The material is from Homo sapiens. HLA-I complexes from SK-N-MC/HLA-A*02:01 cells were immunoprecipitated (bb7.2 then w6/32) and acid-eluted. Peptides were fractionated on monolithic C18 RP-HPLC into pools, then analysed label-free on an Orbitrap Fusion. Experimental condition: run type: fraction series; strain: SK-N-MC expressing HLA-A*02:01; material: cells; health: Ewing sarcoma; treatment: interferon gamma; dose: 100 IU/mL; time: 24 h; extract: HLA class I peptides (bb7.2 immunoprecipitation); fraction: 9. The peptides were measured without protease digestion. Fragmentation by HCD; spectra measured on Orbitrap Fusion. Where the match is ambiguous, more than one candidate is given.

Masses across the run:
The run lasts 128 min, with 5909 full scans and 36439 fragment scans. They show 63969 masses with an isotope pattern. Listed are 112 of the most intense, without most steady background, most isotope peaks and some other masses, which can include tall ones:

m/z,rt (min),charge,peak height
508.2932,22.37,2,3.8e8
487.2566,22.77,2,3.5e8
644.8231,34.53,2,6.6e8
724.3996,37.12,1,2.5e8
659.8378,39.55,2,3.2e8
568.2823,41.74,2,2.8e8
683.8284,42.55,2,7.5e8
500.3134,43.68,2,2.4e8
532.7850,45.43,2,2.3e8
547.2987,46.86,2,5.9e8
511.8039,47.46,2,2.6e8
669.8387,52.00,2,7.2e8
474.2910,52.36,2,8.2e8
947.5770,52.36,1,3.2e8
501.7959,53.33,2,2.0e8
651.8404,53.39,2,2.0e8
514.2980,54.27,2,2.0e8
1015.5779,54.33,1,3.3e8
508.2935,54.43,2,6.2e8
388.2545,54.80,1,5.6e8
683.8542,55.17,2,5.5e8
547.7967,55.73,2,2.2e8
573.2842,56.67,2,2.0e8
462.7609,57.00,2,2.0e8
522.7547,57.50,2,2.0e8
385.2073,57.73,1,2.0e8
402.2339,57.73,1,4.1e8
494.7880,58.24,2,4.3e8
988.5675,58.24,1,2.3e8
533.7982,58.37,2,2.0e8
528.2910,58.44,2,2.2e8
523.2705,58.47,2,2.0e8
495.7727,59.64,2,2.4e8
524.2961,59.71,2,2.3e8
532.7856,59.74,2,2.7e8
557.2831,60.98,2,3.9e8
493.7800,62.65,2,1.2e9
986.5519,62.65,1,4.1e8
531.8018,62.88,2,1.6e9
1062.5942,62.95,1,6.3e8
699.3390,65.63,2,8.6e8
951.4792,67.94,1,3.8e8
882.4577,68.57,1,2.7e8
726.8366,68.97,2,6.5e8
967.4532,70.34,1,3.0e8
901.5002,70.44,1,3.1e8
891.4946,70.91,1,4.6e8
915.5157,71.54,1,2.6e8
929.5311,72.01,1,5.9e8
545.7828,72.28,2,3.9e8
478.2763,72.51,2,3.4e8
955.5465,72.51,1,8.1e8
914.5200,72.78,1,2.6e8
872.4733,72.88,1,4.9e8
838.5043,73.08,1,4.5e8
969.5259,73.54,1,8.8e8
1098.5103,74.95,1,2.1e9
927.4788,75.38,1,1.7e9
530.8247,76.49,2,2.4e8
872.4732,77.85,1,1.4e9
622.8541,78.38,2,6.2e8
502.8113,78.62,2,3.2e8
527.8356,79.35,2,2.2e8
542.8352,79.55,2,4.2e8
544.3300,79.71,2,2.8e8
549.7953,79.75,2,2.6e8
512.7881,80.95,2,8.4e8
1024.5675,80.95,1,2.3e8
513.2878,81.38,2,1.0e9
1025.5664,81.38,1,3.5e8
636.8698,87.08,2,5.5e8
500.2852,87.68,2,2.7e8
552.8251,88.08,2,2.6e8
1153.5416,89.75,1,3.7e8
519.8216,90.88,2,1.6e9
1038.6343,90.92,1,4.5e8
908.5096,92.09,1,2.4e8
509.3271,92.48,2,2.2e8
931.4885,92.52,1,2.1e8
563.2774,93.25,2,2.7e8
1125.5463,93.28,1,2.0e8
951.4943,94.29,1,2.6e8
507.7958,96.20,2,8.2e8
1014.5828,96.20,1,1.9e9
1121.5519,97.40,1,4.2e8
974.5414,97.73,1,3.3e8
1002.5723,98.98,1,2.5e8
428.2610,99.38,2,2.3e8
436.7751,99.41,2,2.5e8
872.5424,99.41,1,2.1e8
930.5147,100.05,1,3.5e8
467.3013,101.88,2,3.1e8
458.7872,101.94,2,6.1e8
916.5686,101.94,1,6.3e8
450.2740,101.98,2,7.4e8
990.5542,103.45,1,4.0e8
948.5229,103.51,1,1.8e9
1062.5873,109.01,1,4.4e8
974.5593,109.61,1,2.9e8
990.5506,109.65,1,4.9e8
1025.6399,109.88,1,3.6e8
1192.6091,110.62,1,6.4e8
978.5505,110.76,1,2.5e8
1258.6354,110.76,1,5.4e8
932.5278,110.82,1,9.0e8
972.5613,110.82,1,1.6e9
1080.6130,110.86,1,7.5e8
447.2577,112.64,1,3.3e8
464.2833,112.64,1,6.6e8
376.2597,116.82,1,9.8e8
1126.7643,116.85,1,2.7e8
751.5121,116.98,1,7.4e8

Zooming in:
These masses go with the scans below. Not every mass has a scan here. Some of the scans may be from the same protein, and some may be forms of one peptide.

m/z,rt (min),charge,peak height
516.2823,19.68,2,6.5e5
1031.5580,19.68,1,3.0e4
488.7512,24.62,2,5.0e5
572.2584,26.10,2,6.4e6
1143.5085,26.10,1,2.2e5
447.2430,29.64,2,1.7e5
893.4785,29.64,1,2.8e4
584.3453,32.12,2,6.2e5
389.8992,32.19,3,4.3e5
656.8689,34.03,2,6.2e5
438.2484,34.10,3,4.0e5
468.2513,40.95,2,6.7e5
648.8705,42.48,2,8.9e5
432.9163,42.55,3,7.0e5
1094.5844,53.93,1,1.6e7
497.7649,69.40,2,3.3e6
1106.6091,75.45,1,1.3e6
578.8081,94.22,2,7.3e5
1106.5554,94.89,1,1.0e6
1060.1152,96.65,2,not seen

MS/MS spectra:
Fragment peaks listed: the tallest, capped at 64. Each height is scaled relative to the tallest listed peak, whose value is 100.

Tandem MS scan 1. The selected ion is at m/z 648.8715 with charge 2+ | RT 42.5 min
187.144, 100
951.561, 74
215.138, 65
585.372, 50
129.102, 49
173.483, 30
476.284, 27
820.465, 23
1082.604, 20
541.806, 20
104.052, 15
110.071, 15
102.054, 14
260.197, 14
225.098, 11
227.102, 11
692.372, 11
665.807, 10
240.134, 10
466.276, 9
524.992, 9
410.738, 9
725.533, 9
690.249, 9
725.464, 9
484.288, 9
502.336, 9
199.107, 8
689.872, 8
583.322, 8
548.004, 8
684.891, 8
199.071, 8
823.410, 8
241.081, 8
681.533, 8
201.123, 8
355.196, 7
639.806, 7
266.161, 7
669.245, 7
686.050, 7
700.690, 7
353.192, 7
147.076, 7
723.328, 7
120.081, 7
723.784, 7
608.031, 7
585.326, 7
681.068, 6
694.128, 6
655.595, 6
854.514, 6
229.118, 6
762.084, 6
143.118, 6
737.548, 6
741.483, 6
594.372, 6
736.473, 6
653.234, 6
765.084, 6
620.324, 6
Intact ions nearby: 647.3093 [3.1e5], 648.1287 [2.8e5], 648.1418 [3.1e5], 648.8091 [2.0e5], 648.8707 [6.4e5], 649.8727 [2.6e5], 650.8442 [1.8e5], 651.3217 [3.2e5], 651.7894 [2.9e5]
Peak annotations:
260.197 y2
484.288 y4
725.464 y6
854.514 y7
951.561 y8
476.284 y8++
1082.604 y9
541.806 y9++
215.138 b2
583.322 b10++
466.276 y4-H2O
187.144 a2
199.107 PE-CO internal
201.123 LS internal
225.098 SH internal
227.102 PE internal
266.161 HK internal
353.192 SHK internal
355.196 PEK internal
692.372 PEKLSH internal
102.054 imm(E)
104.052 imm(M)
110.071 imm(H)
ID: TLMPEKLSHKL, probability 0.99

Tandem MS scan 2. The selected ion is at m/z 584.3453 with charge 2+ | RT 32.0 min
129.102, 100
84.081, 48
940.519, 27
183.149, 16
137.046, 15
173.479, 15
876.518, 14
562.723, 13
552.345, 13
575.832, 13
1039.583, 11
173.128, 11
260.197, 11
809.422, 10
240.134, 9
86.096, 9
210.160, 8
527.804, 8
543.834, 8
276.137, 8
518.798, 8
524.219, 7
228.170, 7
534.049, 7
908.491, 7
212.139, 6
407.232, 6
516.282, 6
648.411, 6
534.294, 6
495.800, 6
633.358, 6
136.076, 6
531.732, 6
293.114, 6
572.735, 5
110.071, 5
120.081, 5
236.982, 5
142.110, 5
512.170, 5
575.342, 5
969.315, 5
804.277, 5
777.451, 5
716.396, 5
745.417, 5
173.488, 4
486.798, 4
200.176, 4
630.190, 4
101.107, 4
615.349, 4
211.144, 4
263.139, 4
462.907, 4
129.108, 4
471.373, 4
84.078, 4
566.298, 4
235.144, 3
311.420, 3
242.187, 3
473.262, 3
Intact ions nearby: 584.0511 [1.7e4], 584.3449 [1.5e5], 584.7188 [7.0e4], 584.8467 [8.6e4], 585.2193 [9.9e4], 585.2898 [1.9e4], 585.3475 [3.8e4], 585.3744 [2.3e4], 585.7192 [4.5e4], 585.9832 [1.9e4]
Peak annotations:
260.197 y2
407.232 y3
648.411 y5
777.451 y6
940.519 y7
1039.583 y8
228.170 b2
908.491 b7
518.798 b8++
242.187 y2-H2O
876.518 y7-CH4SO
210.160 b2-H2O
211.144 b2-NH3
101.107 a1
200.176 a2
552.345 precursor-CH4SO++
575.342 precursor-H2O++
575.832 precursor-NH3++
534.294 YEKL internal
84.081 imm(K-NH3)
86.096 imm(L/I)
136.076 imm(Y)
ID: KVYEKLM[+15.9949]KI, probability 0.98

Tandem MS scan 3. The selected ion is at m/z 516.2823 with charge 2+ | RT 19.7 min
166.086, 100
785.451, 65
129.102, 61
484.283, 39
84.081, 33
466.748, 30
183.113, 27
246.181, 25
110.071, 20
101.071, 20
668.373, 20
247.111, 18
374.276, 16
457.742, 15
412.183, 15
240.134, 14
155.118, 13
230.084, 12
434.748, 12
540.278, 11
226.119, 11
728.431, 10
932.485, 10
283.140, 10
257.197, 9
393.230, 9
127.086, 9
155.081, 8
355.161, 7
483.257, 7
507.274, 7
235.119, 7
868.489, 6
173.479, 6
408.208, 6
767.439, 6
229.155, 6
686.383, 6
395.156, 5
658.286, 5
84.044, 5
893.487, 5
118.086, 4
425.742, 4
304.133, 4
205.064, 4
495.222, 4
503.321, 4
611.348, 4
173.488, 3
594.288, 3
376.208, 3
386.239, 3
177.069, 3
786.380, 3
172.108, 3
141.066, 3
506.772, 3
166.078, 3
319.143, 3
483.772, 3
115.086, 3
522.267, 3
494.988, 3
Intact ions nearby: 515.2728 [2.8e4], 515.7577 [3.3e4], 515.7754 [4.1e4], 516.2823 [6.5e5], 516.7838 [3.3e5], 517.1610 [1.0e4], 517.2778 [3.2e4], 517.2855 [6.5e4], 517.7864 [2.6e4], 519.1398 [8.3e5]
Peak annotations:
118.086 y1
246.181 y2
374.276 y3
503.321 y4
728.431 y6
785.451 y7
393.230 y7++
932.485 y8
466.748 y8++
247.111 b2
304.133 b3
658.286 b6
786.380 b7
457.742 b8++
229.155 y2-NH3
767.439 y7-H2O
868.489 y8-CH4SO
434.748 y8-CH4SO++
183.113 b2-CH4SO
240.134 b3-CH4SO
594.288 b6-CH4SO
484.283 precursor-CH4SO++
507.274 precursor-H2O++
283.140 GPQ internal
355.161 PQE internal
386.239 EKK internal
412.183 GPQE internal
483.257 PQEK internal
611.348 PQEKK internal
84.044 imm(E-H2O)
84.081 imm(K-NH3)
101.071 imm(Q)
ID: VM[+15.9949]GPQEKKV, probability 0.99

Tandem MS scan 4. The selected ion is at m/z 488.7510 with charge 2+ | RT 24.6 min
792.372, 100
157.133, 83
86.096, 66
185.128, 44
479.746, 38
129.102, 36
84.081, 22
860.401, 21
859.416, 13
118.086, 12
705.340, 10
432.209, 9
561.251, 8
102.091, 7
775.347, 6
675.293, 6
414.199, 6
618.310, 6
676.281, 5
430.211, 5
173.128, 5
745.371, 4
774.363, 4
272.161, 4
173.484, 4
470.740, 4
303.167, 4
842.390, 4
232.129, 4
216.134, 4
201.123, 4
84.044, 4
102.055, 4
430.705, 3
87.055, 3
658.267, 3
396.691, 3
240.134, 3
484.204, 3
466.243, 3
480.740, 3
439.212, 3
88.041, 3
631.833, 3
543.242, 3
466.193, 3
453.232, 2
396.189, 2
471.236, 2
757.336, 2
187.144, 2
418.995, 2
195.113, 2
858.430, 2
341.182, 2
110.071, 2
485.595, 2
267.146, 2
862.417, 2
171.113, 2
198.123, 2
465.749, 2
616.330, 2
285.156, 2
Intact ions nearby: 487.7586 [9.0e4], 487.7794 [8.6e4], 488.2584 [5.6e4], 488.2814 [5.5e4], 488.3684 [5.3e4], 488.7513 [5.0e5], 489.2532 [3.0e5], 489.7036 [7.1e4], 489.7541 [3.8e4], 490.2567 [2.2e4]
Peak annotations:
118.086 y1
232.129 y2
618.310 y5
705.340 y6
792.372 y7
396.691 y7++
453.232 y8++
185.128 b2
272.161 b3
616.330 b6
745.371 b7
859.416 b8
430.211 b8++
774.363 y7-H2O
775.347 y7-NH3
341.182 b4-H2O
842.390 b8-NH3
157.133 a2
479.746 precursor-H2O++
173.128 LS-CO internal
198.123 SK-H2O internal
201.123 LS internal
216.134 SK internal
285.156 SSK-H2O internal
303.167 SSK internal
432.209 SSKE internal
84.044 imm(E-H2O)
84.081 imm(K-NH3)
86.096 imm(L/I)
87.055 imm(N)
102.055 imm(E)
ID: ALSSKEENV, probability 0.99

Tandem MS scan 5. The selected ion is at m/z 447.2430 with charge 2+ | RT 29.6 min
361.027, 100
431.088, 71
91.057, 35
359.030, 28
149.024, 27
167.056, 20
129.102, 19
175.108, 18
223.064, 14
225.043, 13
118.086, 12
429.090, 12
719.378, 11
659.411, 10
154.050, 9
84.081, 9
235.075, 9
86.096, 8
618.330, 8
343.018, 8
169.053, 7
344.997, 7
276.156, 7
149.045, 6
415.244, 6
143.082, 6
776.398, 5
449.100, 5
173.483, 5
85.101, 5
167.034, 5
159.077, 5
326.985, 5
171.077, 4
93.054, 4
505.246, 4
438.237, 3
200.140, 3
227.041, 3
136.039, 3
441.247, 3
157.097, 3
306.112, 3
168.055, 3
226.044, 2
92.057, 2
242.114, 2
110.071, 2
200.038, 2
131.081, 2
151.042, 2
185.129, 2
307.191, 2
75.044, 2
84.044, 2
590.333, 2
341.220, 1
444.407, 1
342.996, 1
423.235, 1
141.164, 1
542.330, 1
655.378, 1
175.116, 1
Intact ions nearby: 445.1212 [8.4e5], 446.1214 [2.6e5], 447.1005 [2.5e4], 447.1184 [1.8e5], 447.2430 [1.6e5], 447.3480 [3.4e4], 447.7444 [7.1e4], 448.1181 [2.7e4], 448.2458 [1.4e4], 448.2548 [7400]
Peak annotations:
118.086 y1
175.108 y2
276.156 y3
659.411 y7
235.075 b2
306.112 b3
505.246 b5
618.330 b6
719.378 b7
776.398 b8
157.097 y2-H2O
171.077 b2-CH4SO
242.114 b3-CH4SO
441.247 b5-CH4SO
655.378 b7-CH4SO
590.333 a6
415.244 precursor-CH4SO++
438.237 precursor-H2O++
84.081 imm(K-NH3)
86.096 imm(L/I)
ID: SM[+15.9949]AKAITGV, probability 0.99

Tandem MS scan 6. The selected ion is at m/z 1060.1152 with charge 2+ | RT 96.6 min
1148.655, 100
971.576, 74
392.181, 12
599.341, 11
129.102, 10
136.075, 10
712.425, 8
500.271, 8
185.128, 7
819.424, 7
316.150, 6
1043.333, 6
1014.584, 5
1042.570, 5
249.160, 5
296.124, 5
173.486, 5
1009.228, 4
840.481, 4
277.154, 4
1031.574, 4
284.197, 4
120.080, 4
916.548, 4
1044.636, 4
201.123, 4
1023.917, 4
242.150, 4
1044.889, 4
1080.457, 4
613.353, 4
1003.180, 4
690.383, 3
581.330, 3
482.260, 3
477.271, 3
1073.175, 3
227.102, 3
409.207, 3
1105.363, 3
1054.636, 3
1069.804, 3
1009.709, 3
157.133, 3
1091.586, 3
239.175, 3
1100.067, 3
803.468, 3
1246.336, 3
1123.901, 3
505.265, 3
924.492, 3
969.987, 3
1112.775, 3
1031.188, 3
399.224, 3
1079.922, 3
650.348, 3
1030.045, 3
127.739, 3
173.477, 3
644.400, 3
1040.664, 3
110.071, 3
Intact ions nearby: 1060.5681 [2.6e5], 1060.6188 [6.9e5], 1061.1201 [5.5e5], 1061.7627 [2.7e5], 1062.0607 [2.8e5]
Peak annotations: no ion series assigned
ID: no reliable match

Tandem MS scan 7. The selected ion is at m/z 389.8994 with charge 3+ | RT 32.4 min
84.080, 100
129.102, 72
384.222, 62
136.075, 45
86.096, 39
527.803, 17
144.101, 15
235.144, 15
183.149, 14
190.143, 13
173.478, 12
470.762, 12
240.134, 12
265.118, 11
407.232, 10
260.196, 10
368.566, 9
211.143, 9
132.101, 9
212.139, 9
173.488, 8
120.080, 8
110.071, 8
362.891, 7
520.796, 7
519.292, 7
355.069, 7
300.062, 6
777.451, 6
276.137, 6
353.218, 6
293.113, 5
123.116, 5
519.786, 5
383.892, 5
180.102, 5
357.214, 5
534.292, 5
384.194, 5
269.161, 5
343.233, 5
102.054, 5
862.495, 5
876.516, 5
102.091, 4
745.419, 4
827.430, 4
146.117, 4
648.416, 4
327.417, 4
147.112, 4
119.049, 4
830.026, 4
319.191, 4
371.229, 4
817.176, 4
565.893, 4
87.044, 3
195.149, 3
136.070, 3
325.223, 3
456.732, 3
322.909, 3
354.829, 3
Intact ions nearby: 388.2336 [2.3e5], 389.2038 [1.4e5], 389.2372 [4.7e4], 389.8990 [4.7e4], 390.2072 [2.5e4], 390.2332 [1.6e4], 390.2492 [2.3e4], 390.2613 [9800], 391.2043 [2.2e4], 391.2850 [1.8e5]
The same neutral mass as scan 2, in a different charge state and at about the same time. The peaks in common include scan 2's y2, y3, y5 and y6.
Peak annotations:
132.101 y1
260.196 y2
407.232 y3
648.416 y5
777.451 y6
470.762 y7++
343.233 y3-CH4SO
876.516 y7-CH4SO
211.143 b2-NH3
368.566 precursor-CH4SO+++
383.892 precursor-H2O+++
384.222 precursor-NH3+++
353.218 EKL-H2O internal
371.229 EKL internal
534.292 YEKL internal
84.080 imm(K-NH3)
86.096 imm(L/I)
102.054 imm(E)
136.075 imm(Y)
ID: KVYEKLM[+15.9949]KI, probability 0.99

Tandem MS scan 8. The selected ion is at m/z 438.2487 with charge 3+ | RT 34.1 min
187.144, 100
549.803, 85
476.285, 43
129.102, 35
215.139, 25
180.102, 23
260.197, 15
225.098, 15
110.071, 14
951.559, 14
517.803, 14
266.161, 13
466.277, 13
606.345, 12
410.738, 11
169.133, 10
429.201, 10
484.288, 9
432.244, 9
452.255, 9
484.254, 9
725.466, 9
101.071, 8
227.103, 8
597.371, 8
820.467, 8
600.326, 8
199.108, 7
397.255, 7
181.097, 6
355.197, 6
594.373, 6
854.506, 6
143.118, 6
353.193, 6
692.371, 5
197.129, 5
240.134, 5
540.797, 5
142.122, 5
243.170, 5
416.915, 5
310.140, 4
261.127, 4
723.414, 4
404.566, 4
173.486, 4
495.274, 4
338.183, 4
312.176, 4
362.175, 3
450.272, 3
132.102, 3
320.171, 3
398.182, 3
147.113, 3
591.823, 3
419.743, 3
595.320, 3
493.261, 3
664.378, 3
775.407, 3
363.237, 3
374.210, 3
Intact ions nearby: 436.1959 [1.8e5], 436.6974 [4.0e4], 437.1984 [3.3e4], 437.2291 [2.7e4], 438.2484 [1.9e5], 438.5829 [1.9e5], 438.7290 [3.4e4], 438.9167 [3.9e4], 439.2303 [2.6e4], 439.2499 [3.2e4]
Relative to scan 1, the neutral mass is about 16.00 Da heavier. The peaks in common include scan 1's b2, y2, y4, y6, y7, y8 and y8++. Moved by the same mass, divided by the ion's charge: scan 1's y9++ to 549.803.
Peak annotations:
132.102 y1
260.197 y2
397.255 y3
484.288 y4
597.371 y5
725.466 y6
363.237 y6++
854.506 y7
951.559 y8
476.285 y8++
549.803 y9++
606.345 y10++
404.566 y10+++
215.139 b2
362.175 b3
243.170 y2-NH3
466.277 y4-H2O
517.803 y9-CH4SO++
540.797 y9-H2O++
197.129 b2-H2O
187.144 a2
416.915 precursor-CH4SO+++
432.244 precursor-H2O+++
199.108 PE-CO internal
225.098 SH internal
227.103 PE internal
261.127 LM[+15.9949] internal
266.161 HK internal
320.171 LSH-H2O internal
338.183 LSH internal
353.193 SHK internal
355.197 PEK internal
692.371 PEKLSH internal
110.071 imm(H)
ID: TLM[+15.9949]PEKLSHKL, probability 0.99

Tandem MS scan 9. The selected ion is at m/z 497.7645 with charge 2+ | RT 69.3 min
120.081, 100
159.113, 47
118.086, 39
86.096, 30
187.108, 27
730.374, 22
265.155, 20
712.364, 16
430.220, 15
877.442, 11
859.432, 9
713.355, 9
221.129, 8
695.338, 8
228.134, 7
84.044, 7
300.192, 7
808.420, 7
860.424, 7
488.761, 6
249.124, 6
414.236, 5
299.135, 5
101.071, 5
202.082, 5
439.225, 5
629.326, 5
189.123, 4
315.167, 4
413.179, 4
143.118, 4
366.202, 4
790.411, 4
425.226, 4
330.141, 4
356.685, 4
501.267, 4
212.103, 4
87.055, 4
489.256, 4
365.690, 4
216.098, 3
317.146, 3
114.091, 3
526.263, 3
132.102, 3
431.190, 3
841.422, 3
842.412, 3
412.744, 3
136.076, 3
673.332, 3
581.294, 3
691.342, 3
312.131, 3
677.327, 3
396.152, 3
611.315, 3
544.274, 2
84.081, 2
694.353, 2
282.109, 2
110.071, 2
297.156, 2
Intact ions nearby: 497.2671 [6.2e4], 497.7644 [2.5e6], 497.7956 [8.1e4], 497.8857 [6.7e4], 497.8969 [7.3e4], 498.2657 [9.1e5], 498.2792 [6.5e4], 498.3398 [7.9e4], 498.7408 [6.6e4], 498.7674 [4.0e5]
Peak annotations:
118.086 y1
265.155 y2
366.202 y3
581.294 y5
695.338 y6
808.420 y7
187.108 b2
300.192 b3
414.236 b4
501.267 b5
629.326 b6
730.374 b7
877.442 b8
677.327 y6-H2O
790.411 y7-H2O
611.315 b6-H2O
712.364 b7-H2O
859.432 b8-H2O
860.424 b8-NH3
159.113 a2
488.761 precursor-H2O++
489.256 precursor-NH3++
202.082 NS internal
216.098 SQ internal
221.129 TF-CO internal
228.134 IN internal
249.124 TF internal
297.156 INS-H2O internal
299.135 SQT-H2O internal
312.131 NSQ-H2O internal
315.167 INS internal
317.146 SQT internal
330.141 NSQ internal
431.190 NSQT internal
84.044 imm(Q-NH3)
86.096 imm(L/I)
87.055 imm(N)
101.071 imm(Q)
120.081 imm(F)
ID: SVINSQTFV, probability 0.99

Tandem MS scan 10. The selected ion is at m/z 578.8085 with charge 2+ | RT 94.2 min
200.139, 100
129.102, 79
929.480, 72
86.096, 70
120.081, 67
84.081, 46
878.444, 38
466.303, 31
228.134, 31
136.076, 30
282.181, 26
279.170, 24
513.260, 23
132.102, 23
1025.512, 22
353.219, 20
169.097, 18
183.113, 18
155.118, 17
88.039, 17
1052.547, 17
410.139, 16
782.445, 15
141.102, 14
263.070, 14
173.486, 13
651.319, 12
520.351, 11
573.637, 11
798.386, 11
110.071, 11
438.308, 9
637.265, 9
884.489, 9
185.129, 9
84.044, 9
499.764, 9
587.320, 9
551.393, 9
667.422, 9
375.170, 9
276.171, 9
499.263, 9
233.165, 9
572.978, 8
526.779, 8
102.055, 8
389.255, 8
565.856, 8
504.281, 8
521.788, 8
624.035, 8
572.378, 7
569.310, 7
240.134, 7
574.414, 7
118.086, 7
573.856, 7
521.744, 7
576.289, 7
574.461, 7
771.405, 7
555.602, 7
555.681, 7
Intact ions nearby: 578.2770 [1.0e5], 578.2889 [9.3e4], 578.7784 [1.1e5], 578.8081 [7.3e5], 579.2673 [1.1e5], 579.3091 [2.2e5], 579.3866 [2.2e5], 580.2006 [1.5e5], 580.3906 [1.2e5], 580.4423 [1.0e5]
Peak annotations:
132.102 y1
279.170 y2
520.351 y4
667.422 y5
782.445 y6
929.480 y7
521.788 y8++
228.134 b2
375.170 b3
637.265 b5
878.444 b7
1025.512 b8
513.260 b8++
200.139 a2
263.070 M[+15.9949]D internal
276.171 FK internal
389.255 FKL internal
410.139 M[+15.9949]DF internal
504.281 DFKL internal
84.081 imm(K-NH3)
86.096 imm(L/I)
88.039 imm(D)
120.081 imm(F)
ID: NIM[+15.9949]DFKLFL, probability 0.99

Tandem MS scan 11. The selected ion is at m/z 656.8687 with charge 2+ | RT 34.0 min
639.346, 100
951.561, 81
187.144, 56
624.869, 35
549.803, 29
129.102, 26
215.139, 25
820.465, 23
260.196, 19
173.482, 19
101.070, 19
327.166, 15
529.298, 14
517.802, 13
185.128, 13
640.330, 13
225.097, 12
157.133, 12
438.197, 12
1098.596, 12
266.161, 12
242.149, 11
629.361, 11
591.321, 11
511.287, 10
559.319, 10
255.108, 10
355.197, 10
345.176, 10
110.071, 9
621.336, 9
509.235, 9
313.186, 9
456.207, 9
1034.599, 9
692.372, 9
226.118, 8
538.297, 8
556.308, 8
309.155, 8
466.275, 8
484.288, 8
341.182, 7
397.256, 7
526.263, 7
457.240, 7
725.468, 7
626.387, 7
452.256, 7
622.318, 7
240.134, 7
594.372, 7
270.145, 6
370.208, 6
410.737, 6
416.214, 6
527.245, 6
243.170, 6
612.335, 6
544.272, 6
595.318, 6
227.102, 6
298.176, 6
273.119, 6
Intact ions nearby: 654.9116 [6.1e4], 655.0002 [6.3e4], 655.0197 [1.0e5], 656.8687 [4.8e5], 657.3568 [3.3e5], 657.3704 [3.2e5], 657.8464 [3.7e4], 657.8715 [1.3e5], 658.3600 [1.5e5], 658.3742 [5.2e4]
Same neutral mass as scan 8, at another charge and at about the same time. The peaks in common include scan 8's b2, y2, y3, y4, y6, y8 and y9++.
Peak annotations:
260.196 y2
397.256 y3
484.288 y4
725.468 y6
951.561 y8
1098.596 y9
549.803 y9++
215.139 b2
591.321 b10++
243.170 y2-NH3
466.275 y4-H2O
1034.599 y9-CH4SO
517.802 y9-CH4SO++
298.176 b3-CH4SO
187.144 a2
624.869 precursor-CH4SO++
355.197 PEK internal
692.372 PEKLSH internal
110.071 imm(H)
ID: TLM[+15.9949]PEKLSHKL, probability 0.99

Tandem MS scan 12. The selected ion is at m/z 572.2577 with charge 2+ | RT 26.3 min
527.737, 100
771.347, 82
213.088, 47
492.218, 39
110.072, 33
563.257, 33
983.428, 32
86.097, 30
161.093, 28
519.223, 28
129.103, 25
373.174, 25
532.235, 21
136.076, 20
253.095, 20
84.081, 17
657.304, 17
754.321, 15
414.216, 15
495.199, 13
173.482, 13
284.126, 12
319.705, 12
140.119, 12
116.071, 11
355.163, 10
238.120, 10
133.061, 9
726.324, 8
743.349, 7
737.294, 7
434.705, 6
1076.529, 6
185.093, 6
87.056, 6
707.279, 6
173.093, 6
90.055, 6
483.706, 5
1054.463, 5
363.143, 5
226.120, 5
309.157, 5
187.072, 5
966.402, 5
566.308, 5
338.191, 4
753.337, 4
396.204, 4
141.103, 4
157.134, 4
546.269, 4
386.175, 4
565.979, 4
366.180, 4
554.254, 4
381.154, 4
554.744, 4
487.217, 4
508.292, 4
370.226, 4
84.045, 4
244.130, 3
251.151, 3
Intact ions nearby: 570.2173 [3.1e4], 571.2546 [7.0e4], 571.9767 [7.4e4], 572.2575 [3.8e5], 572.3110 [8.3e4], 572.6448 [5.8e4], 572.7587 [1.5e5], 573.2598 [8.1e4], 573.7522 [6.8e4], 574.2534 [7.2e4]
Peak annotations:
90.055 y1
161.093 y2
373.174 y4
487.217 y5
414.216 b3
657.304 b5
771.347 b6
386.175 b6++
434.705 b7++
983.428 b8
492.218 b8++
1054.463 b9
527.737 b9++
355.163 y4-H2O
396.204 b3-H2O
753.337 b6-H2O
754.321 b6-NH3
966.402 b8-NH3
483.706 b8-NH3++
519.223 b9-NH3++
743.349 a6
563.257 precursor-H2O++
185.093 PD-CO internal
187.072 DA internal
213.088 PD internal
251.151 LH internal
253.095 HD internal
284.126 PDA internal
366.180 LHD internal
381.154 HDQ internal
495.199 HDQN internal
84.045 imm(Q-NH3)
86.097 imm(L/I)
87.056 imm(N)
110.072 imm(H)
136.076 imm(Y)
ID: YLHDQNPDAA, probability 0.99

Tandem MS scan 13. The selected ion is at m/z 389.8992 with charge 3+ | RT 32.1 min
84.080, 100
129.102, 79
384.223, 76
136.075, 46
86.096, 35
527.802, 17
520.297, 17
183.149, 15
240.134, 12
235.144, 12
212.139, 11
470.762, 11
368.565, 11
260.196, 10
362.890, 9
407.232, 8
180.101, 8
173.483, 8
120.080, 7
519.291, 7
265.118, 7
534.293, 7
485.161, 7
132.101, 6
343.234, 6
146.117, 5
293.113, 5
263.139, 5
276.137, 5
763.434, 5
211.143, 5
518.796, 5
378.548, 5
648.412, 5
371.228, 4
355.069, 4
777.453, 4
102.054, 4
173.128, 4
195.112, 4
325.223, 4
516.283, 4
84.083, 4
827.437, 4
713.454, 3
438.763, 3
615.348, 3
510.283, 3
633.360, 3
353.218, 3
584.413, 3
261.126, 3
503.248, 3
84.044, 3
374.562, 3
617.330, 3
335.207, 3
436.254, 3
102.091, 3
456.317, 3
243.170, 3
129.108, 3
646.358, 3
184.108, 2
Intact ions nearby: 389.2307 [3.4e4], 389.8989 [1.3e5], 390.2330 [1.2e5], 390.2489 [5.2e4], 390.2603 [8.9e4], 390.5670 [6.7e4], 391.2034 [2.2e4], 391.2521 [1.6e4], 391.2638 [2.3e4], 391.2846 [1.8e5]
Same neutral mass as scan 2, in a different charge state and at about the same time. The peaks in common include that scan's b8++, y2, y3, y5 and y6.
Peak annotations:
132.101 y1
260.196 y2
407.232 y3
648.412 y5
777.453 y6
470.762 y7++
520.297 y8++
518.796 b8++
243.170 y2-NH3
343.234 y3-CH4SO
456.317 y4-CH4SO
584.413 y5-CH4SO
713.454 y6-CH4SO
438.763 y7-CH4SO++
211.143 b2-NH3
503.248 b4-NH3
510.283 b8-NH3++
368.565 precursor-CH4SO+++
384.223 precursor-NH3+++
353.218 EKL-H2O internal
371.228 EKL internal
534.293 YEKL internal
84.044 imm(E-H2O)
84.080 imm(K-NH3)
86.096 imm(L/I)
102.054 imm(E)
136.075 imm(Y)
ID: KVYEKLM[+15.9949]KI, probability 0.98

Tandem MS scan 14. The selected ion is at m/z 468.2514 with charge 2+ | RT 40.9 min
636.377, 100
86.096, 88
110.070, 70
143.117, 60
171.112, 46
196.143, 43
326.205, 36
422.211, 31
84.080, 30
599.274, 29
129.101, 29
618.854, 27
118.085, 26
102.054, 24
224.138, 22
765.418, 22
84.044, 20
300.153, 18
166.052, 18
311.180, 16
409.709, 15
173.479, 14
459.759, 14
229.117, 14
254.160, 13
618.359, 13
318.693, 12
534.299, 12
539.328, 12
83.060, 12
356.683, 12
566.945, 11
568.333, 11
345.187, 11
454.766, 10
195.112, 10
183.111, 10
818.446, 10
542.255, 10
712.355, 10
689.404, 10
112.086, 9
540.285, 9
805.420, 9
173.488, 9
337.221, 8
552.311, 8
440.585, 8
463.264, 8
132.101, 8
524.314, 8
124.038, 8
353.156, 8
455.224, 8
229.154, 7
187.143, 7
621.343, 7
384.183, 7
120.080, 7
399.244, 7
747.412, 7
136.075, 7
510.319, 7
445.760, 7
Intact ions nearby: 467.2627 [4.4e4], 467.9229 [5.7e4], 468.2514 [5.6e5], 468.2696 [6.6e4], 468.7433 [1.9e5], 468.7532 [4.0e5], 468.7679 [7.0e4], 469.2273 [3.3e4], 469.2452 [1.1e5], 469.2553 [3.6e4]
Peak annotations: no ion series assigned
ID: unknown

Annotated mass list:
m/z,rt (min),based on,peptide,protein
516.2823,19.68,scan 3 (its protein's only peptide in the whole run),VM[+15.9949]GPQEKKV,CTSC (rests on one peptide)
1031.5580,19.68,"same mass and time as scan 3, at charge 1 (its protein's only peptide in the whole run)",VM[+15.9949]GPQEKKV,CTSC (rests on one peptide)
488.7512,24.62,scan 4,ALSSKEENV,ZFC3H1
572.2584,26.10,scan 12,YLHDQNPDAA,COPE
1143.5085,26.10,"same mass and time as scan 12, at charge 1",YLHDQNPDAA,COPE
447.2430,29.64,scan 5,SM[+15.9949]AKAITGV,TBK1
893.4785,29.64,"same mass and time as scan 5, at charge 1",SM[+15.9949]AKAITGV,TBK1
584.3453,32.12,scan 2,KVYEKLM[+15.9949]KI,TBK1
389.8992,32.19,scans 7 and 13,KVYEKLM[+15.9949]KI,TBK1
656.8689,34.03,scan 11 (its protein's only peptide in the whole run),TLM[+15.9949]PEKLSHKL,MRPS7 (rests on one peptide)
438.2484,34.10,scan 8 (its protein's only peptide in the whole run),TLM[+15.9949]PEKLSHKL,MRPS7 (rests on one peptide)
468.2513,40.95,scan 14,unknown,-
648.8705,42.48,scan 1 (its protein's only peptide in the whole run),TLMPEKLSHKL,MRPS7 (rests on one peptide)
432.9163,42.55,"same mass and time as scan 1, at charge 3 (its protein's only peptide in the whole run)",TLMPEKLSHKL,MRPS7 (rests on one peptide)
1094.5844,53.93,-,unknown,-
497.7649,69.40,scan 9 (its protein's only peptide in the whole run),SVINSQTFV,SLC41A3 (rests on one peptide)
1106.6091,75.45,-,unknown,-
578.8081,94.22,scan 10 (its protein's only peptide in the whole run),NIM[+15.9949]DFKLFL,NEMP2 (rests on one peptide)
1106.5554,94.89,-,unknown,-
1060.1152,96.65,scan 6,unknown,-

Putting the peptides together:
- Scans 2, 5, 7 and 13: 2 peptides of Serine/threonine-protein kinase TBK1 (TBK1, Q9UHD2). These scans cover residues 413-421 and 480-488 of its 729 residues.